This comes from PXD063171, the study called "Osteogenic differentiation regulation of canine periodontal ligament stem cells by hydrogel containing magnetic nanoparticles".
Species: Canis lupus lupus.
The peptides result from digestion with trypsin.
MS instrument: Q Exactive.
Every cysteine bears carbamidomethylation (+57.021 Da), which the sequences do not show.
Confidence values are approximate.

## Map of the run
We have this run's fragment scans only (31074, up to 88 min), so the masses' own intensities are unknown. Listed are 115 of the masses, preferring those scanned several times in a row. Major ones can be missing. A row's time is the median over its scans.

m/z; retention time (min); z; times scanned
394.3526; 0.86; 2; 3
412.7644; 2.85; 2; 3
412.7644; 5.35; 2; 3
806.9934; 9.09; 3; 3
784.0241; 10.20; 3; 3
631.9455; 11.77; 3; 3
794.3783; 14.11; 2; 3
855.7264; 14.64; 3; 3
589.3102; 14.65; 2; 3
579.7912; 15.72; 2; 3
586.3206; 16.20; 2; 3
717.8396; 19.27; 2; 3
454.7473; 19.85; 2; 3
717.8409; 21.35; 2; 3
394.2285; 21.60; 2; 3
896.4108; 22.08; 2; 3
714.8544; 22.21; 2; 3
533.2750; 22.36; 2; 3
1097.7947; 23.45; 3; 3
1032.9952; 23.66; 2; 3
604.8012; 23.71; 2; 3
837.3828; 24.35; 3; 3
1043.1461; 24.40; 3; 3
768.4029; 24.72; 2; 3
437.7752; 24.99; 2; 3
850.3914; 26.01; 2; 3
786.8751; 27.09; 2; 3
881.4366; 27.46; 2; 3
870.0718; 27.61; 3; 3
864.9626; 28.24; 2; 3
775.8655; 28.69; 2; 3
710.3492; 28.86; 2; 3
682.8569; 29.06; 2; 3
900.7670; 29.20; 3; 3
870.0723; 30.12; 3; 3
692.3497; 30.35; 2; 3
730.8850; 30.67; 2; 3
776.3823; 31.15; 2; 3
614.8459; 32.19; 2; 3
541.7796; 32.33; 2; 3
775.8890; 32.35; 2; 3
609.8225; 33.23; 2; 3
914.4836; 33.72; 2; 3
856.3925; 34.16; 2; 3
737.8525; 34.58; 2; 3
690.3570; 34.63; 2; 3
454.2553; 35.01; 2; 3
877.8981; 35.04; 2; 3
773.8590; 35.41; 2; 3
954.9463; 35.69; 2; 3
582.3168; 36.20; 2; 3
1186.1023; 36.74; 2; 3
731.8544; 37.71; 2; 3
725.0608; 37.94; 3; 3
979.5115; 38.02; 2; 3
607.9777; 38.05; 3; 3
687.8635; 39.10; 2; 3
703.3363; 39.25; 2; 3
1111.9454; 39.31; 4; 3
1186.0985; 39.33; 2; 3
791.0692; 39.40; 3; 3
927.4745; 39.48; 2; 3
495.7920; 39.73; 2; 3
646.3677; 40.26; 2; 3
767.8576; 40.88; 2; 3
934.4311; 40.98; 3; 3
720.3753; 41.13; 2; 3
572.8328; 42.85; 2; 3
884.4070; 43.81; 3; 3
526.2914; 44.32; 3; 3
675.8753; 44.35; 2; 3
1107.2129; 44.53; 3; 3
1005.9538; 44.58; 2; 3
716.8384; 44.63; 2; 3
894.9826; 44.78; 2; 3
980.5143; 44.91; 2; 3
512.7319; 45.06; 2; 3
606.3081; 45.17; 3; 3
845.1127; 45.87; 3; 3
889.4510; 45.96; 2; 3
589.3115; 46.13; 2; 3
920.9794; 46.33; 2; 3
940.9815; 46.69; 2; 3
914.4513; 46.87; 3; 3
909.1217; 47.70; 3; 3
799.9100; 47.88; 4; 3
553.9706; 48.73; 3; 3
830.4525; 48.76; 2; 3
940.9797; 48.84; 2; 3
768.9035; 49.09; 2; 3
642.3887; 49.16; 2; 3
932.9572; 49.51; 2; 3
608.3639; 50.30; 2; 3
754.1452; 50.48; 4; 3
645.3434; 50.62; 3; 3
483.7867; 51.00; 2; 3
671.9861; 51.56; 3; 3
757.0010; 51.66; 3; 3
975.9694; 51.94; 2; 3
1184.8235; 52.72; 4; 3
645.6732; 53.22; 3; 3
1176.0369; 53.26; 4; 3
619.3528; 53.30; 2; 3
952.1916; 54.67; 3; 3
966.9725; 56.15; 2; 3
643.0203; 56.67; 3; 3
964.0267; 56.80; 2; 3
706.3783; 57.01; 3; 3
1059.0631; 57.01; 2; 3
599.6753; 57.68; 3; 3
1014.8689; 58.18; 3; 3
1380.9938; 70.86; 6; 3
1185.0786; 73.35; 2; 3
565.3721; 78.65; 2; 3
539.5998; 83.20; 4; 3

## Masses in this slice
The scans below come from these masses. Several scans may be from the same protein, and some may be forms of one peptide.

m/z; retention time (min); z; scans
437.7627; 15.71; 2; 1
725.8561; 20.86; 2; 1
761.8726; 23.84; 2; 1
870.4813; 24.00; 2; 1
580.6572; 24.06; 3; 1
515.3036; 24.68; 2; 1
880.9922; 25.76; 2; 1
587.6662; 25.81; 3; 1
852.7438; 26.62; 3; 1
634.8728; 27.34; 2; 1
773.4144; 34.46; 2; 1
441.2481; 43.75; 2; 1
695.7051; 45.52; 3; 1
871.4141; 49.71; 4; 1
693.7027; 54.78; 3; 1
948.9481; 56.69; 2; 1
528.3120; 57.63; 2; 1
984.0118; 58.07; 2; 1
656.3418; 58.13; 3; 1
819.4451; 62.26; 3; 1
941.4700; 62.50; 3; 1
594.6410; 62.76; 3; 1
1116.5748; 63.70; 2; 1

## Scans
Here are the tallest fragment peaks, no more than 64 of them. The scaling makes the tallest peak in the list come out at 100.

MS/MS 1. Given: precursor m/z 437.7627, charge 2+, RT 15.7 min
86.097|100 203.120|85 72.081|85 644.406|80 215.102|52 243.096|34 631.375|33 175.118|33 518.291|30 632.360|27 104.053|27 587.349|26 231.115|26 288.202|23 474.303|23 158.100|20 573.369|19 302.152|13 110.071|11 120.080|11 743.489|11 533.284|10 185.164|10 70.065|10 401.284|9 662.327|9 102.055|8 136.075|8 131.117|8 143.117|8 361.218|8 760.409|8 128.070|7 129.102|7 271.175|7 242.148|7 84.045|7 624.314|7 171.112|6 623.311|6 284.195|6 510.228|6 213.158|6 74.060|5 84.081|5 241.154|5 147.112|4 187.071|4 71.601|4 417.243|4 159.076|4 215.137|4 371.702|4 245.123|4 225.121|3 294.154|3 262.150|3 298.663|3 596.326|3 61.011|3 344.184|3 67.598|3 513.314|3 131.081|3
Assignment: MVAVLVSR (prob. 0.99)
Source protein: Protein YIPF3 (YIPF3, A0A8C0N2S9)
Annotation: 175.118 y1; 262.150 y2; 361.218 y3; 474.303 y4; 573.369 y5; 644.406 y6; 231.115 b2; 302.152 b3; 245.123 y2-NH3; 203.120 a2; 143.117 int VA-CO; 171.112 int VA; 185.164 int VL-CO; 213.158 int VL; 284.195 int AVL; 72.081 imm V; 86.097 imm L/I; 104.053 imm M

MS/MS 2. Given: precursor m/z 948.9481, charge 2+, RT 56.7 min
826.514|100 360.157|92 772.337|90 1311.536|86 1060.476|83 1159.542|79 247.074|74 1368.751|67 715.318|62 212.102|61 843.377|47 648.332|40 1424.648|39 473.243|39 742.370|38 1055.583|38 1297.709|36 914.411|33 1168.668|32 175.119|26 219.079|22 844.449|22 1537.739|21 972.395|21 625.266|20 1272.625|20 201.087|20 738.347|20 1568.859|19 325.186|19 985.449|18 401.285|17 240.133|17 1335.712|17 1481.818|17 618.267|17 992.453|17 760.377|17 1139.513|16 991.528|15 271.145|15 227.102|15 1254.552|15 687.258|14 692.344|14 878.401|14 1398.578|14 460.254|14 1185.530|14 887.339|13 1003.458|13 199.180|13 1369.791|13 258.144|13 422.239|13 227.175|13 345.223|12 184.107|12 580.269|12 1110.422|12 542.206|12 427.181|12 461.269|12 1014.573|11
Assignment: DMILLGDFNADCASLNK (prob. 0.99)
Source protein: Deoxyribonuclease (DNASE1L1, A0A8C0NLQ1)
Annotation: 461.269 y4; 692.344 y6; 878.401 y8; 992.453 y9; 1139.513 y10; 1254.552 y11; 1424.648 y13; 1537.739 y14; 247.074 b2; 360.157 b3; 473.243 b4; 760.377 y14-H2O^2; 219.079 a2

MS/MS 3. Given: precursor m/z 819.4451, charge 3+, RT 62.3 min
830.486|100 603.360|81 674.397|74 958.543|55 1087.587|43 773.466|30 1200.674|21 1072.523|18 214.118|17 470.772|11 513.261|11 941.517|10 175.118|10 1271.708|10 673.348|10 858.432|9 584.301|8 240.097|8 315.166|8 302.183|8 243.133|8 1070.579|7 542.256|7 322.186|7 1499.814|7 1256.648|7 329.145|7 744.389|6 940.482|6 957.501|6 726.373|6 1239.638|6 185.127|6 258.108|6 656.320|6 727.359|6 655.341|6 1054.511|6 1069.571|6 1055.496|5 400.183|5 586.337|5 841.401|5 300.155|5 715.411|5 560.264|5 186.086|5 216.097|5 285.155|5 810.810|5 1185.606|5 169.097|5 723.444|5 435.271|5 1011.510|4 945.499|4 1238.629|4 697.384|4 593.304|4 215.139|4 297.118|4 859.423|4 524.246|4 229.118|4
Assignment: VNTSSALANVDLALEQGVAPALFR (prob. 0.99)
Source protein: Ras GTPase-activating-like protein IQGAP1 (IQGAP1, A0A8C0RAA7)
Annotation: 175.118 y1; 322.186 y2; 435.271 y3; 603.360 y5; 302.183 y5^2; 674.397 y6; 773.466 y7; 830.486 y8; 958.543 y9; 1087.587 y10; 1200.674 y11; 1271.708 y12; 1499.814 y14; 214.118 b2; 315.166 b3; 560.264 b6; 673.348 b7; 744.389 b8; 858.432 b9; 957.501 b10; 1072.523 b11; 1185.606 b12; 1256.648 b13; 586.337 y5-NH3; 941.517 y9-NH3; 1069.571 y10-H2O; 542.256 b6-H2O; 655.341 b7-H2O; 656.320 b7-NH3; 726.373 b8-H2O; 727.359 b8-NH3; 841.401 b9-NH3; 940.482 b10-NH3; 1054.511 b11-H2O; 1055.496 b11-NH3; 1238.629 b13-H2O; 169.097 int AP; 185.127 int AL; 186.086 int AN; 215.139 int LE-CO; 216.097 int NT; 229.118 int DL; 240.097 int EQ-H2O; 243.133 int LE; 258.108 int EQ; 285.155 int ANV; 300.155 int DLA; 329.145 int NVD; 400.183 int ANVD; 1070.579 y10-H2O iso1; 1239.638 b13-H2O iso1

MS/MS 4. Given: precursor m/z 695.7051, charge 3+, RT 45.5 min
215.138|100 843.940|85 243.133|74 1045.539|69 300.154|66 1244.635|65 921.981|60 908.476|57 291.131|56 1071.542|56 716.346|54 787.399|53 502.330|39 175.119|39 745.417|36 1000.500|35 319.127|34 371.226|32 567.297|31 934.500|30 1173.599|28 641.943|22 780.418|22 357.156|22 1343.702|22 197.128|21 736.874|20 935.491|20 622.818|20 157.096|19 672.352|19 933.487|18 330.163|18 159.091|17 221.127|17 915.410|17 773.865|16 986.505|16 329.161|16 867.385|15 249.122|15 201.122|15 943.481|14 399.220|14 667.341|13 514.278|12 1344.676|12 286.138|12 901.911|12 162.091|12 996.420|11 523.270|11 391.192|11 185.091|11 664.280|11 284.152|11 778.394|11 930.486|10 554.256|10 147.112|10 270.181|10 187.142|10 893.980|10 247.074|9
Assignment: LEGVLTEVAQHYQDTLIR (prob. 0.99)
Source protein: Ras GTPase-activating-like protein IQGAP1 (IQGAP1, A0A8C0RAA7)
Annotation: 175.119 y1; 502.330 y4; 745.417 y6; 908.476 y7; 1045.539 y8; 523.270 y8^2; 1173.599 y9; 1244.635 y10; 622.818 y10^2; 1343.702 y11; 672.352 y11^2; 736.874 y12^2; 787.399 y13^2; 843.940 y14^2; 921.981 y16^2; 986.505 y17^2; 243.133 b2; 300.154 b3; 399.220 b4; 778.394 y13-H2O^2; 215.138 a2; 371.226 a4; 157.096 int GV; 270.181 int GVL; 286.138 int EGV; 330.163 int TEV

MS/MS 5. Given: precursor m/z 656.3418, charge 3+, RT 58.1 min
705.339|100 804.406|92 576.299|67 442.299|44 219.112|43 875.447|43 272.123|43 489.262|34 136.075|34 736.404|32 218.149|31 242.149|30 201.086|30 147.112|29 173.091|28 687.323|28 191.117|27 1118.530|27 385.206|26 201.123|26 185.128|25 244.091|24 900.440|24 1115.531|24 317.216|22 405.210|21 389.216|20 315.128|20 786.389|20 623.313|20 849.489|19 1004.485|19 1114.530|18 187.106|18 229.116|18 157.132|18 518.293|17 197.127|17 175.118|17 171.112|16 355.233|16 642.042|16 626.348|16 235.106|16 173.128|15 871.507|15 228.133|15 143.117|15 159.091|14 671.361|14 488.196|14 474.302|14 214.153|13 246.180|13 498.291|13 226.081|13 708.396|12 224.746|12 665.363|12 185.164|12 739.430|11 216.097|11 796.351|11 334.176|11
Assignment: FALGIYAINEAVESGDVAK (prob. 0.99)
Source protein: Ras GTPase-activating-like protein IQGAP1 (IQGAP1, A0A8C0RAA7)
Annotation: 147.112 y1; 218.149 y2; 317.216 y3; 489.262 y5; 576.299 y6; 705.339 y7; 804.406 y8; 875.447 y9; 1004.485 y10; 1118.530 y11; 219.112 b2; 389.216 b4; 665.363 b6; 736.404 b7; 849.489 b8; 201.123 y2-NH3; 687.323 y7-H2O; 786.389 y8-H2O; 191.117 a2; 143.117 int LG-CO; 157.132 int AL-CO; 171.112 int LG; 173.091 int EA-CO; 185.128 int AL; 201.086 int EA; 216.097 int NE-CO; 226.081 int NE-H2O; 228.133 int IN; 229.116 int VE; 235.106 int YA; 242.149 int ALG; 244.091 int NE; 272.123 int GDV; 315.128 int NEA; 334.176 int GIY; 355.233 int ALGI; 405.210 int GIYA; 136.075 imm Y

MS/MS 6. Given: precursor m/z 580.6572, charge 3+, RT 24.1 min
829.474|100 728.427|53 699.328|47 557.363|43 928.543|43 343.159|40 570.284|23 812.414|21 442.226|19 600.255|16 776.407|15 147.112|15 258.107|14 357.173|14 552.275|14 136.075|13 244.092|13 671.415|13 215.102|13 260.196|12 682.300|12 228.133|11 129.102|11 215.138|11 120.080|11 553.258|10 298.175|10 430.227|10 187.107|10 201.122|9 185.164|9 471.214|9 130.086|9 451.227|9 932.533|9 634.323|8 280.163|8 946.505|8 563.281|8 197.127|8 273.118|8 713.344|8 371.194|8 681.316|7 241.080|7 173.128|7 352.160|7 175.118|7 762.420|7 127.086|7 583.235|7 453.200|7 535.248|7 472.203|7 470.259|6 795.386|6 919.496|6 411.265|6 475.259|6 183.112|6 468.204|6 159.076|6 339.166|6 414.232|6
Assignment: VDQVQEIVTGNPTVIK (prob. 0.99)
Source protein: Ras GTPase-activating-like protein IQGAP1 (IQGAP1, A0A8C0RAA7)
Annotation: 147.112 y1; 260.196 y2; 557.363 y5; 728.427 y7; 829.474 y8; 928.543 y9; 215.102 b2; 343.159 b3; 442.226 b4; 570.284 b5; 699.328 b6; 812.414 b7; 129.102 y1-H2O; 130.086 y1-NH3; 552.275 b5-H2O; 553.258 b5-NH3; 681.316 b6-H2O; 682.300 b6-NH3; 795.386 b7-NH3; 187.107 a2; 414.232 a4; 159.076 int TG; 173.128 int VT-CO; 183.112 int VT-H2O; 201.122 int VT; 228.133 int QV; 244.092 int DQ; 258.107 int QE; 273.118 int TGN; 280.163 int PTV-H2O; 298.175 int PTV; 339.166 int VQE-H2O; 357.173 int VQE; 371.194 int QEI; 470.259 int VQEI; 471.214 int DQVQ

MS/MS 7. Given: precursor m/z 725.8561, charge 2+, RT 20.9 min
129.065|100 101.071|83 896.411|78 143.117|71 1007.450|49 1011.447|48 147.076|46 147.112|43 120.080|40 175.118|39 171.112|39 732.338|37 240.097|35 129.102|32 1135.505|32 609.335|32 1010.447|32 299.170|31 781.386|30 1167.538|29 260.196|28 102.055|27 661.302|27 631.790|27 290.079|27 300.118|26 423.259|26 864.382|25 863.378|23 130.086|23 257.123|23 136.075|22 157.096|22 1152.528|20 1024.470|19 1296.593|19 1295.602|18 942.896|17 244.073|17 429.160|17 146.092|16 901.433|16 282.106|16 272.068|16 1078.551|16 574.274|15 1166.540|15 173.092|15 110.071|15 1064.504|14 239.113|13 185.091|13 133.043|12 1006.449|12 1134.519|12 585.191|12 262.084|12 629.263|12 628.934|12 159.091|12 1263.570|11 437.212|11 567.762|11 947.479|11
Assignment: GLQQQN(+0.98)GDWYLK (prob. 0.90)
Source protein: Ras GTPase-activating-like protein IQGAP1 (IQGAP1, A0A8C0RAA7)
Annotation: 147.112 y1; 260.196 y2; 423.259 y3; 609.335 y4; 781.386 y6; 896.411 y7; 1024.470 y8; 1152.528 y9; 171.112 b2; 299.170 b3; 129.102 y1-H2O; 130.086 y1-NH3; 1007.450 y8-NH3; 1134.519 y9-H2O; 1135.505 y9-NH3; 567.762 y9-H2O^2; 1263.570 y10-NH3; 631.790 y10-H2O^2; 143.117 a2; 101.071 imm Q; 136.075 imm Y; 159.091 imm W

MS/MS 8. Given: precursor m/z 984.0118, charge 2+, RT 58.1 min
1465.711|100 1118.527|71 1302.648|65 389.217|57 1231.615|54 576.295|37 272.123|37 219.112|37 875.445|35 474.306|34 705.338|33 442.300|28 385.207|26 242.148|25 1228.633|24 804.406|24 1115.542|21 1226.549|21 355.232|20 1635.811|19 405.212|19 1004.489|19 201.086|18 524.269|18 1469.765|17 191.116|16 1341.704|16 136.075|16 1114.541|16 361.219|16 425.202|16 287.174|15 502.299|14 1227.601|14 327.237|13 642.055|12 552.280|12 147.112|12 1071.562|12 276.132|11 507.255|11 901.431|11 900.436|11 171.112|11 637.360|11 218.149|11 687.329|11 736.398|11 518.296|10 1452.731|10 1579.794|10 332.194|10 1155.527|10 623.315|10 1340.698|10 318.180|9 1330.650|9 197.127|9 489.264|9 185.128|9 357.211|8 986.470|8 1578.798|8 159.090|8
The same neutral mass as scan 5, at another charge and at about the same time. The peaks in common include that scan's y2, y5, y6, y7, y8, y9, y10 and y11.
Assignment: FALGIYAINEAVESGDVAK (prob. 0.99)
Source protein: Ras GTPase-activating-like protein IQGAP1 (IQGAP1, A0A8C0RAA7)
Annotation: 147.112 y1; 218.149 y2; 489.264 y5; 576.295 y6; 705.338 y7; 804.406 y8; 875.445 y9; 1004.489 y10; 1118.527 y11; 1231.615 y12; 1302.648 y13; 1465.711 y14; 1578.798 y15; 1635.811 y16; 219.112 b2; 332.194 b3; 389.217 b4; 502.299 b5; 736.398 b7; 687.329 y7-H2O; 986.470 y10-H2O; 191.116 a2; 361.219 a4; 474.306 a5; 171.112 int LG; 185.128 int AL; 201.086 int EA; 242.148 int ALG; 272.123 int GDV; 355.232 int ALGI; 405.212 int GIYA; 136.075 imm Y; 1579.794 y15 iso1

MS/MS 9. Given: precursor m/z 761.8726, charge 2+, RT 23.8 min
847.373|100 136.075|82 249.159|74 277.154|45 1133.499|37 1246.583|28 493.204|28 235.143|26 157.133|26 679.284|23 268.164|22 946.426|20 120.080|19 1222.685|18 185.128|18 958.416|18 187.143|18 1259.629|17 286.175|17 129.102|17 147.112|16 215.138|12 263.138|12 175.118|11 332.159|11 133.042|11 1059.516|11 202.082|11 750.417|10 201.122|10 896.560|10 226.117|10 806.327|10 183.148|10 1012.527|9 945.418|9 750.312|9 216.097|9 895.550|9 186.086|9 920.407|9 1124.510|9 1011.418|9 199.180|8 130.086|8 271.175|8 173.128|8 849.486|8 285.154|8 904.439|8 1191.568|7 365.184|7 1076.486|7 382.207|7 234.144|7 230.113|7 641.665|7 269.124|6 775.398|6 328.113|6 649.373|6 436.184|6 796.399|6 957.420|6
Assignment: YLLGTQPAWGCEK (prob. 0.99)
Source protein: Mitochondrial-processing peptidase subunit alpha (PMPCA, A0A8C0M3B0)
Annotation: 147.112 y1; 436.184 y3; 493.204 y4; 679.284 y5; 847.373 y7; 1076.486 y9; 1133.499 y10; 1246.583 y11; 277.154 b2; 129.102 y1-H2O; 130.086 y1-NH3; 957.420 y8-H2O; 1012.527 b9-H2O; 249.159 a2; 226.117 int QP; 230.113 int TQ; 133.042 imm C(cam); 136.075 imm Y

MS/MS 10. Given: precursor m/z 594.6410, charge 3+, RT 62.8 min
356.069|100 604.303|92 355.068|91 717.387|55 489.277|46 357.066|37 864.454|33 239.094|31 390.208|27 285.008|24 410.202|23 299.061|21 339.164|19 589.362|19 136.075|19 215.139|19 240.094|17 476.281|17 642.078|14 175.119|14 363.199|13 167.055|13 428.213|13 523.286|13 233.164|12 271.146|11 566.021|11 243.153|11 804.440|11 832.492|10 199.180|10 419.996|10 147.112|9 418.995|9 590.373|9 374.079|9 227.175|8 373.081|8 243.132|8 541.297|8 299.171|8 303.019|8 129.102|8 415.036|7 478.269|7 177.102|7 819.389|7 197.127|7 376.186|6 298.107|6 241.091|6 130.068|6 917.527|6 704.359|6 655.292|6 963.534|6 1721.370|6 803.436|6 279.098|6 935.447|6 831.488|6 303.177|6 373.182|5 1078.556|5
Assignment: ELNALYDVFLDVSQR (prob. 0.99)
Source protein: Deoxyribonuclease (DNASE1L1, A0A8C0NLQ1)
Annotation: 175.119 y1; 303.177 y2; 390.208 y3; 489.277 y4; 604.303 y5; 717.387 y6; 864.454 y7; 1078.556 y9; 243.132 b2; 428.213 b4; 541.297 b5; 704.359 b6; 819.389 b7; 373.182 y3-NH3; 339.164 b3-H2O; 410.202 b4-H2O; 523.286 b5-H2O; 215.139 a2; 299.171 int LNA; 376.186 int FLD; 136.075 imm Y

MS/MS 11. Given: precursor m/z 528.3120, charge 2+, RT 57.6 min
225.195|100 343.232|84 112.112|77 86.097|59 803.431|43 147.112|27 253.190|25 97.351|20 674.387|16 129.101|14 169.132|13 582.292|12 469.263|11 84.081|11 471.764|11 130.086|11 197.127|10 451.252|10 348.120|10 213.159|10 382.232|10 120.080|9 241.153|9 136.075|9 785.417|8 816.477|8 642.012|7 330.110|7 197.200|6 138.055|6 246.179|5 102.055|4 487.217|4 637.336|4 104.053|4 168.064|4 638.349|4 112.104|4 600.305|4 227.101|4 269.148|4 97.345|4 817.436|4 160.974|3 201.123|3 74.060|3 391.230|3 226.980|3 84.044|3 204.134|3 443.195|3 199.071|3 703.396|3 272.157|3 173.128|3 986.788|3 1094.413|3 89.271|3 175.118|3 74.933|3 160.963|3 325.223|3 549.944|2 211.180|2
Assignment: (+26.02)-LLESMIPVK (prob. 0.90)
Source protein: Protein YIPF3 (YIPF3, A0A8C0N2S9)
Annotation: 147.112 y1; 246.179 y2; 343.232 y3; 674.387 y6; 803.431 y7; 253.190 b2; 382.232 b3; 469.263 b4; 600.305 b5; 129.101 y1-H2O; 130.086 y1-NH3; 325.223 y3-H2O; 785.417 y7-H2O; 451.252 b4-H2O; 582.292 b5-H2O; 112.112 a1; 225.195 a2; 169.132 int PV-CO; 197.127 int PV; 330.110 int ESM-H2O; 348.120 int ESM; 84.044 imm E-H2O; 84.081 imm K-NH3; 86.097 imm L/I; 102.055 imm E; 104.053 imm M

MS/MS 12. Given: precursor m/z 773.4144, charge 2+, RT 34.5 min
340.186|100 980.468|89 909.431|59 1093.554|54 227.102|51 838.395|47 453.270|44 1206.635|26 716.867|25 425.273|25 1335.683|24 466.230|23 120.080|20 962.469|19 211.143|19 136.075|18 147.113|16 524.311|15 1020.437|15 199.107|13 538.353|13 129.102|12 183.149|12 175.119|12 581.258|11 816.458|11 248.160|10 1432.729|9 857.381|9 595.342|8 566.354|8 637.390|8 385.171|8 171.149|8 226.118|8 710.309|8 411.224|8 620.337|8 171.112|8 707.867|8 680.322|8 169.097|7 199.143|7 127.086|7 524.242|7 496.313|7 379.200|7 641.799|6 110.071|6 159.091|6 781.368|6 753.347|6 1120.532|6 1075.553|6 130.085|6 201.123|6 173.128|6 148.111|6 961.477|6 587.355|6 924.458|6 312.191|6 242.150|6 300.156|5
Assignment: IPELLAAGTVDSMTK (prob. 0.99)
Source protein: Serpin domain-containing protein (A0A8C0T3N9)
Annotation: 147.113 y1; 248.160 y2; 379.200 y3; 466.230 y4; 581.258 y5; 680.322 y6; 781.368 y7; 838.395 y8; 909.431 y9; 980.468 y10; 1093.554 y11; 1206.635 y12; 1335.683 y13; 1432.729 y14; 716.867 y14^2; 211.143 b2; 340.186 b3; 453.270 b4; 566.354 b5; 637.390 b6; 129.102 y1-H2O; 130.085 y1-NH3; 707.867 y14-H2O^2; 183.149 a2; 312.191 a3; 425.273 a4; 173.128 int TV-CO; 199.107 int PE-CO; 201.123 int TV; 227.102 int PE; 595.342 int PELLAA

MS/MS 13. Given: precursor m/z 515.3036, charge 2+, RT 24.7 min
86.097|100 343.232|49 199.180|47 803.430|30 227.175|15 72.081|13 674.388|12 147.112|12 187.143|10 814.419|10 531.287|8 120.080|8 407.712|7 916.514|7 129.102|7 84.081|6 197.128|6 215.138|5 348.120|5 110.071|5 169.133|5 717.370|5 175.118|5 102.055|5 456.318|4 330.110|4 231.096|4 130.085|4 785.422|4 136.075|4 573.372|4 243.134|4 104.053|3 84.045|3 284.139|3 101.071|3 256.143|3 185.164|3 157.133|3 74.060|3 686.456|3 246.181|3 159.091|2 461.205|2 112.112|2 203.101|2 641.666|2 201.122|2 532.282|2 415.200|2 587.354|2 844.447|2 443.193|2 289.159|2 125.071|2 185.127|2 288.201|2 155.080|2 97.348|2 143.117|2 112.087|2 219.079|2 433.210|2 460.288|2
Compared with scan 11, this peptide measures about 26.02 Da lighter. Recurring here: that scan's y1, y2, y3, y6 and y7. Moved by the same mass: that scan's b2 to 227.175.
Assignment: LLESMIPVK (prob. 0.99)
Source protein: Protein YIPF3 (YIPF3, A0A8C0N2S9)
Annotation: 147.112 y1; 246.181 y2; 343.232 y3; 456.318 y4; 587.354 y5; 674.388 y6; 803.430 y7; 916.514 y8; 227.175 b2; 129.102 y1-H2O; 130.085 y1-NH3; 785.422 y7-H2O; 199.180 a2; 169.133 int PV-CO; 197.128 int PV; 215.138 int LE-CO; 219.079 int SM; 243.134 int LE; 330.110 int ESM-H2O; 348.120 int ESM; 461.205 int LESM; 72.081 imm V; 84.045 imm E-H2O; 84.081 imm K-NH3; 86.097 imm L/I; 102.055 imm E; 104.053 imm M

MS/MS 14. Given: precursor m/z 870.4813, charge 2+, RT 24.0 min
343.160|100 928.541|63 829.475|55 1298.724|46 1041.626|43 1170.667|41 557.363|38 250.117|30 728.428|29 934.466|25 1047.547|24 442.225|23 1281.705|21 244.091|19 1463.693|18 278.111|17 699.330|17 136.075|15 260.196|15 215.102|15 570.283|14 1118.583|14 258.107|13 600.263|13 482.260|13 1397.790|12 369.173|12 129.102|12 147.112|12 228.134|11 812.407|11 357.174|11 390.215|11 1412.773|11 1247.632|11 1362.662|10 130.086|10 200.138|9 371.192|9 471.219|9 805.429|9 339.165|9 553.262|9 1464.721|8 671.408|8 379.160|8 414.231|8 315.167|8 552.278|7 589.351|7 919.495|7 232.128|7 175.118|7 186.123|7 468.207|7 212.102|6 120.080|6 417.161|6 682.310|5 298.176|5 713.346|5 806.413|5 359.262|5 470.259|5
The same neutral mass as scan 6, at another charge and at about the same time. The peaks in common include that scan's b6, b7, y1, y2, y5, y7, y8 and y9.
Assignment: VDQVQEIVTGNPTVIK (prob. 0.99)
Source protein: Ras GTPase-activating-like protein IQGAP1 (IQGAP1, A0A8C0RAA7)
Annotation: 147.112 y1; 260.196 y2; 359.262 y3; 557.363 y5; 671.408 y6; 728.428 y7; 829.475 y8; 928.541 y9; 1041.626 y10; 1170.667 y11; 1298.724 y12; 1397.790 y13; 215.102 b2; 343.160 b3; 442.225 b4; 570.283 b5; 699.330 b6; 812.407 b7; 129.102 y1-H2O; 130.086 y1-NH3; 1281.705 y12-NH3; 552.278 b5-H2O; 553.262 b5-NH3; 315.167 a3; 414.231 a4; 200.138 int QV-CO; 212.102 int NP; 228.134 int QV; 244.091 int DQ; 258.107 int QE; 298.176 int PTV; 339.165 int VQE-H2O; 357.174 int VQE; 371.192 int QEI; 470.259 int VQEI; 471.219 int DQVQ

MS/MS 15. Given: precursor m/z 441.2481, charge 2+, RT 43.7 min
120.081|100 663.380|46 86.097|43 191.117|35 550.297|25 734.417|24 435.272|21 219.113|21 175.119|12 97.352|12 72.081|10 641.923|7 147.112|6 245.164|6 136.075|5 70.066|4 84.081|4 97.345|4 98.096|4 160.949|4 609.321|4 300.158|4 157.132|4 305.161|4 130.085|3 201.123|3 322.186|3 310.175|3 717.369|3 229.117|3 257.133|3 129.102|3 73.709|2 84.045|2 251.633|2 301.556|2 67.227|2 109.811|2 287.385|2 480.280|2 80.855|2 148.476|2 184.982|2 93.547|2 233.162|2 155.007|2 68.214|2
Assignment: FALDLFR (prob. 0.99)
Source protein: Serpin domain-containing protein (A0A8C0T3N9)
Annotation: 175.119 y1; 322.186 y2; 435.272 y3; 550.297 y4; 663.380 y5; 734.417 y6; 219.113 b2; 305.161 y2-NH3; 191.117 a2; 201.123 int LD-CO; 229.117 int LD; 86.097 imm L/I; 120.081 imm F

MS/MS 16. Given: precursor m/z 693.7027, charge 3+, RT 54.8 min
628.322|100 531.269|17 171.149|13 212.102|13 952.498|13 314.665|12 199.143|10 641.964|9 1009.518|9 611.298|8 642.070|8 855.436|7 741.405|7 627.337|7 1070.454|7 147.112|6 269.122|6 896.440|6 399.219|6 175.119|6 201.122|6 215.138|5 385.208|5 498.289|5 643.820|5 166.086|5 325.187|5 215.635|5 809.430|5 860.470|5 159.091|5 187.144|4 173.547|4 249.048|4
Assignment: VVEGILDTLEGPNIPPMQR via the M+1 peak (prob. 0.99)
Source protein: Protein YIPF3 (YIPF3, A0A8C0N2S9)
Annotation: 175.119 y1; 531.269 y4; 628.322 y5; 314.665 y5^2; 741.405 y6; 855.436 y7; 952.498 y8; 1009.518 y9; 199.143 b2; 385.208 b4; 498.289 b5; 611.298 y5-NH3; 809.430 b8-H2O; 171.149 a2; 187.144 int TL-CO; 212.102 int PN; 215.138 int TL; 269.122 int GPN; 325.187 int PNI; 399.219 int VEGI

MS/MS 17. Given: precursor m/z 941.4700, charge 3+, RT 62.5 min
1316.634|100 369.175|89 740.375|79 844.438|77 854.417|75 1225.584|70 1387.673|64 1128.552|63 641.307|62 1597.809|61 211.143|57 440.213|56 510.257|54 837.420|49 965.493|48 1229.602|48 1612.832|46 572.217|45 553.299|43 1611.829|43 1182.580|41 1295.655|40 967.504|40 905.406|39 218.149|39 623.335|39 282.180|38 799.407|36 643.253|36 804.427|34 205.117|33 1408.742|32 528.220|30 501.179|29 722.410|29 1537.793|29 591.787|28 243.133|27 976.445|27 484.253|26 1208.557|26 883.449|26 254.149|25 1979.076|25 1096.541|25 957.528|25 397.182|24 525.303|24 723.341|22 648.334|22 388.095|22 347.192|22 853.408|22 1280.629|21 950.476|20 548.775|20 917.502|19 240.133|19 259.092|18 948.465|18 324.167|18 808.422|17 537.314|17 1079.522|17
Assignment: NPNAMLVNLEEPLASTYQDVLYEAK (prob. 0.98)
Source protein: Ras GTPase-activating-like protein IQGAP1 (IQGAP1, A0A8C0RAA7)
Annotation: 218.149 y2; 347.192 y3; 510.257 y4; 623.335 y5; 722.410 y6; 965.493 y8; 1128.552 y9; 1229.602 y10; 1316.634 y11; 1387.673 y12; 1597.809 y14; 799.407 y14^2; 397.182 b4; 528.220 b5; 641.307 b6; 740.375 b7; 854.417 b8; 967.504 b9; 1096.541 b10; 1225.584 b11; 948.465 y8-NH3; 723.341 b7-NH3; 950.476 b9-NH3; 1079.522 b10-NH3; 1208.557 b11-NH3; 211.143 int PL; 243.133 int LE; 259.092 int EE; 282.180 int PLA

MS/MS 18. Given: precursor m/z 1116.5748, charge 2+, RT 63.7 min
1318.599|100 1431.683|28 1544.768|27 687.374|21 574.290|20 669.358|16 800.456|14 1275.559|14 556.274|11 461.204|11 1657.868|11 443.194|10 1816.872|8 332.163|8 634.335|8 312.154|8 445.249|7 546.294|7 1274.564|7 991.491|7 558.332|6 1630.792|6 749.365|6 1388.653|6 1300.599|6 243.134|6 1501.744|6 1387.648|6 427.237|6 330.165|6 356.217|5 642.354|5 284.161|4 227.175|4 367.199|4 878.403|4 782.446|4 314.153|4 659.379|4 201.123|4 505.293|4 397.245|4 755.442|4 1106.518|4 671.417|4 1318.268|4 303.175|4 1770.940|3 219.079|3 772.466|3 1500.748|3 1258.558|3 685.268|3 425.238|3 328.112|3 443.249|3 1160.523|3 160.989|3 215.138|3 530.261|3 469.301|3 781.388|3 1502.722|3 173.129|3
Assignment: ELSMLILLPDDIEDESTGLK via the M+1 peak (prob. 0.99)
Source protein: Serpin domain-containing protein (A0A8C0T3N9)
Annotation: 505.293 y5; 634.335 y6; 749.365 y7; 878.403 y8; 991.491 y9; 1106.518 y10; 1318.599 y12; 1431.683 y13; 1544.768 y14; 1657.868 y15; 1770.940 y16; 243.134 b2; 330.165 b3; 461.204 b4; 574.290 b5; 687.374 b6; 800.456 b7; 1300.599 y12-H2O; 312.154 b3-H2O; 443.194 b4-H2O; 556.274 b5-H2O; 669.358 b6-H2O; 782.446 b7-H2O; 215.138 a2; 546.294 a5; 659.379 a6; 772.466 a7; 173.129 int LS-CO; 201.123 int LS; 219.079 int SM; 227.175 int LI; 314.153 int LSM-H2O; 328.112 int PDD; 332.163 int LSM; 445.249 int LSML; 685.268 int PDDIED

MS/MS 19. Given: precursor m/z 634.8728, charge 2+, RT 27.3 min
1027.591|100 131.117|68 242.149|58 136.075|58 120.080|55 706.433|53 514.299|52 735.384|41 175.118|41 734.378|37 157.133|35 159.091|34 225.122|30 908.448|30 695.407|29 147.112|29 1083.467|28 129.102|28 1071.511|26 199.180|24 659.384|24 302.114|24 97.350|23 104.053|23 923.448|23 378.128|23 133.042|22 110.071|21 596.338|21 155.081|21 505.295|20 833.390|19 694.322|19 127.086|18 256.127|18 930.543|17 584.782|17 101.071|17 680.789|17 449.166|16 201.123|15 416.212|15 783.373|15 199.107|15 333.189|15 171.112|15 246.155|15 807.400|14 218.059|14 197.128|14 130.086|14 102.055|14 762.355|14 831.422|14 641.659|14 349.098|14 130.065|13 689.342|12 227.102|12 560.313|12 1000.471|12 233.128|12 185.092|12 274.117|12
Assignment: LQPGTIVQVWK (prob. 0.99)
Source protein: Beta-hexosaminidase subunit beta (A0A8C0RZL9)
Annotation: 147.112 y1; 333.189 y2; 560.313 y4; 659.384 y5; 930.543 y8; 1027.591 y9; 514.299 y9^2; 242.149 b2; 129.102 y1-H2O; 130.086 y1-NH3; 505.295 y9-H2O^2; 225.122 b2-NH3; 256.127 int PGT; 596.338 int PGTIVQ; 101.071 imm Q; 159.091 imm W
Probable co-eluting peptide: TPYTIMFGPDK [z=2] - 199.107 b2; 416.212 y4; 694.322 y6; 807.400 y7; 908.448 y8; 1071.511 y9

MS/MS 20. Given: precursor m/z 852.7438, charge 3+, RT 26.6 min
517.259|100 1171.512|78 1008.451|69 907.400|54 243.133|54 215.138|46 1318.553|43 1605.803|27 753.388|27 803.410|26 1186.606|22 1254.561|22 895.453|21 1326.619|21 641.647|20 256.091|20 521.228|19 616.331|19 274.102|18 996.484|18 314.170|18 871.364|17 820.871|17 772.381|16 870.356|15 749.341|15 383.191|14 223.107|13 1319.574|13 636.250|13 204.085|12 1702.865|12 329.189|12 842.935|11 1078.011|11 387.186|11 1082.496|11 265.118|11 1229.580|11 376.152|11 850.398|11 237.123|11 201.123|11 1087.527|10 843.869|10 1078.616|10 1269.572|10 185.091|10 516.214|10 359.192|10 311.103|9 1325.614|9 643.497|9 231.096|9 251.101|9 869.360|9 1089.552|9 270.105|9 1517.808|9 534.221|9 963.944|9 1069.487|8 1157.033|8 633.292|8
Assignment: LEASYSDSPPGEEDLLVHVPEGSK via the M+1 peak (prob. 0.90)
Source protein: Autophagy-related protein 9 (ATG9A, A0A8I3Q0F1)
Annotation: 517.259 y5; 616.331 y6; 753.388 y7; 1078.616 y10; 1605.803 y15; 803.410 y15^2; 1702.865 y16; 895.453 y17^2; 996.484 y19^2; 1078.011 y20^2; 1157.033 y22^2; 243.133 b2; 314.170 b3; 842.935 y16-H2O^2; 1069.487 y20-NH3^2; 383.191 b4-H2O; 633.292 b6-H2O; 215.138 a2; 256.091 int EGS-H2O; 274.102 int EGS

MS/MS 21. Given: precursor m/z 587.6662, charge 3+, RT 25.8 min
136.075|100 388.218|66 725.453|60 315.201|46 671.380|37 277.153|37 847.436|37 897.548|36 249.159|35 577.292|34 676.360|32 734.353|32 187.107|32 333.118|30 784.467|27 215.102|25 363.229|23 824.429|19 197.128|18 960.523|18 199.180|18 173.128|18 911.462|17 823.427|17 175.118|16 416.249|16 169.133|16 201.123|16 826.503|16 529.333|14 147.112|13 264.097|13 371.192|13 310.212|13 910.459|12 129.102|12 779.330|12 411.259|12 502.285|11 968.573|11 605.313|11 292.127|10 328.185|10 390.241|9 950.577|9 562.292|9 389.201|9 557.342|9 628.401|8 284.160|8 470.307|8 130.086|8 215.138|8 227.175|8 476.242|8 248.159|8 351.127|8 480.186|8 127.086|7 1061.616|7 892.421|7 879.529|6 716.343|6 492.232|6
Assignment: ISSTLYQAATPVLTPAK (prob. 0.99)
Source protein: Dolichyl-diphosphooligosaccharide--protein glycosyltransferase subunit KCP2 (KRTCAP2, P86229)
Annotation: 147.112 y1; 315.201 y3; 416.249 y4; 529.333 y5; 628.401 y6; 725.453 y7; 363.229 y7^2; 826.503 y8; 968.573 y10; 201.123 b2; 389.201 b4; 502.285 b5; 129.102 y1-H2O; 130.086 y1-NH3; 879.529 y9-H2O; 371.192 b4-H2O; 173.128 a2; 310.212 int PVL; 411.259 int TPVL; 136.075 imm Y
Probable co-eluting peptide: LYLINSPVVR [z=2] - 175.118 y1; 277.153 b2; 390.241 b3; 470.307 y4; 557.342 y5; 671.380 y6; 784.467 y7; 897.548 y8

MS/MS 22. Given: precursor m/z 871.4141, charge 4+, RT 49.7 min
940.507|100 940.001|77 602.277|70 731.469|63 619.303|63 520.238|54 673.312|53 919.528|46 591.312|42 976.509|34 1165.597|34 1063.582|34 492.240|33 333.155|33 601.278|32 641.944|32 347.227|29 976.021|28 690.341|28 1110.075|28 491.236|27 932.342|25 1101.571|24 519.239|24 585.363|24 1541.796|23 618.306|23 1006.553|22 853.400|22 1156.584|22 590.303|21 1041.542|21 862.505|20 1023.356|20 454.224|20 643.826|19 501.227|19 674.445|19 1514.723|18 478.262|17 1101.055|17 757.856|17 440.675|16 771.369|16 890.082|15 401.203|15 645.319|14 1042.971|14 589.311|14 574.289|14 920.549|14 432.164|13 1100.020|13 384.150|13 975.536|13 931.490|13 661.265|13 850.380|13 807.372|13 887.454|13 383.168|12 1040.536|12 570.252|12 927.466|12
Assignment: K(+43.01)EAESCDCLQGFQLTHSLGGGTGSGMGTLLISK (prob. 0.35)
Source protein: Tubulin beta chain (TUBB, A0A8I3MY05), if the peptide is right
Annotation: 347.227 y3; 674.445 y6; 731.469 y7; 862.505 y8; 919.528 y9; 1006.553 y10; 1063.582 y11; 887.454 y19^2; 1110.075 y23^2; 501.227 b4; 432.164 b7^2; 1023.356 b8; 661.265 b11^2; 807.372 b22^3; 1101.055 y23-H2O^2; 1101.571 y23-NH3^2; 1165.597 y24-NH3^2; 570.252 b5-H2O; 333.155 int QGF

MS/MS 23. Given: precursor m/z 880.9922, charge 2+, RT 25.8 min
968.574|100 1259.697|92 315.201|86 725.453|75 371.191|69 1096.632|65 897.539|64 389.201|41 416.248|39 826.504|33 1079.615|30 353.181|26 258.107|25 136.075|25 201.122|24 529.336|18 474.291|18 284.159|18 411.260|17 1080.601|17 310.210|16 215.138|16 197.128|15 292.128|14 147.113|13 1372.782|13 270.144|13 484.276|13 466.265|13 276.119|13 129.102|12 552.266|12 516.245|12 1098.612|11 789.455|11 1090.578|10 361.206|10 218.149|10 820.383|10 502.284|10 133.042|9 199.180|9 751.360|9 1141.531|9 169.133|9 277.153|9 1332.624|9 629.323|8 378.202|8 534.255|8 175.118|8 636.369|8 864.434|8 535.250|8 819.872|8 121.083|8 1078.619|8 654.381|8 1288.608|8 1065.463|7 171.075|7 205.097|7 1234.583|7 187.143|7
Same neutral mass as scan 21, at another charge and at about the same time. The peaks in common include that scan's b5, y1, y3, y4, y5, y7, y8 and y10.
Assignment: ISSTLYQAATPVLTPAK (prob. 0.99)
Source protein: Dolichyl-diphosphooligosaccharide--protein glycosyltransferase subunit KCP2 (KRTCAP2, P86229)
Annotation: 147.113 y1; 218.149 y2; 315.201 y3; 416.248 y4; 529.336 y5; 725.453 y7; 826.504 y8; 897.539 y9; 968.574 y10; 1096.632 y11; 1259.697 y12; 1372.782 y13; 201.122 b2; 389.201 b4; 502.284 b5; 864.434 b8; 129.102 y1-H2O; 1078.619 y11-H2O; 1079.615 y11-NH3; 270.144 b3-H2O; 371.191 b4-H2O; 484.276 b5-H2O; 361.206 a4; 474.291 a5; 169.133 int PV-CO; 187.143 int TL-CO; 197.128 int PV; 215.138 int TL; 258.107 int SST-H2O; 276.119 int SST; 277.153 int LY; 292.128 int YQ; 310.210 int PVL; 378.202 int TLY; 411.260 int TPVL; 136.075 imm Y

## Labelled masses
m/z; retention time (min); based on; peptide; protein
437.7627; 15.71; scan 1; MVAVLVSR; YIPF3
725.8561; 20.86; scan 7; GLQQQN(+0.98)GDWYLK; IQGAP1
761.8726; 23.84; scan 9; YLLGTQPAWGCEK; PMPCA
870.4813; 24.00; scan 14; VDQVQEIVTGNPTVIK; IQGAP1
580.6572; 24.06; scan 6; VDQVQEIVTGNPTVIK; IQGAP1
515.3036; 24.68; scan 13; LLESMIPVK; YIPF3
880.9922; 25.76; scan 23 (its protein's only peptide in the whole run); ISSTLYQAATPVLTPAK; KRTCAP2 (rests on one peptide)
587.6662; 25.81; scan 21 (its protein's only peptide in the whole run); ISSTLYQAATPVLTPAK; KRTCAP2 (rests on one peptide)
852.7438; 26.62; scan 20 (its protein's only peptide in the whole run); LEASYSDSPPGEEDLLVHVPEGSK via the M+1 peak; ATG9A (rests on one peptide)
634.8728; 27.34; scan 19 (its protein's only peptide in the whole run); LQPGTIVQVWK; Beta-hexosaminidase subunit beta (A0A8C0RZL9) (rests on one peptide)
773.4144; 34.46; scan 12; IPELLAAGTVDSMTK; Serpin domain-containing protein (A0A8C0T3N9)
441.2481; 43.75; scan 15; FALDLFR; Serpin domain-containing protein (A0A8C0T3N9)
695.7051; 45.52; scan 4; LEGVLTEVAQHYQDTLIR; IQGAP1
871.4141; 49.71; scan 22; K(+43.01)EAESCDCLQGFQLTHSLGGGTGSGMGTLLISK (only a guess); TUBB, if the peptide is right
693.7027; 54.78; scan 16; VVEGILDTLEGPNIPPMQR via the M+1 peak; YIPF3
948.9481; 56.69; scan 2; DMILLGDFNADCASLNK; DNASE1L1
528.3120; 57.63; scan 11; (+26.02)-LLESMIPVK; YIPF3
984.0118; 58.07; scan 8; FALGIYAINEAVESGDVAK; IQGAP1
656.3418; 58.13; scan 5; FALGIYAINEAVESGDVAK; IQGAP1
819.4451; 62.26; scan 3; VNTSSALANVDLALEQGVAPALFR; IQGAP1
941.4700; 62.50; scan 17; NPNAMLVNLEEPLASTYQDVLYEAK; IQGAP1
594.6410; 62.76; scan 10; ELNALYDVFLDVSQR; DNASE1L1
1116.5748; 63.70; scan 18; ELSMLILLPDDIEDESTGLK via the M+1 peak; Serpin domain-containing protein (A0A8C0T3N9)

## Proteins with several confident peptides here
- Scans 1, 11, 13 and 16: 3 peptides of Protein YIPF3 (YIPF3, A0A8C0N2S9). These scans cover residues 130-138, 257-264 and 296-314 of its 347 residues.
- Scans 2 and 10: 2 peptides of Deoxyribonuclease (DNASE1L1, A0A8C0NLQ1). These scans cover residues 156-170 and 175-191 of its 295 residues.
- Scans 3, 4, 5, 6, 7, 8, 14 and 17: 6 peptides of Ras GTPase-activating-like protein IQGAP1 (IQGAP1, A0A8C0RAA7). These scans cover residues 242-266, 303-326, 337-348, 568-585, 623-641 and 1038-1053 of its 1657 residues.
- Scans 12, 15 and 18: 3 peptides of Serpin domain-containing protein (A0A8C0T3N9). These scans cover residues 75-81, 208-222 and 289-308 of its 528 residues.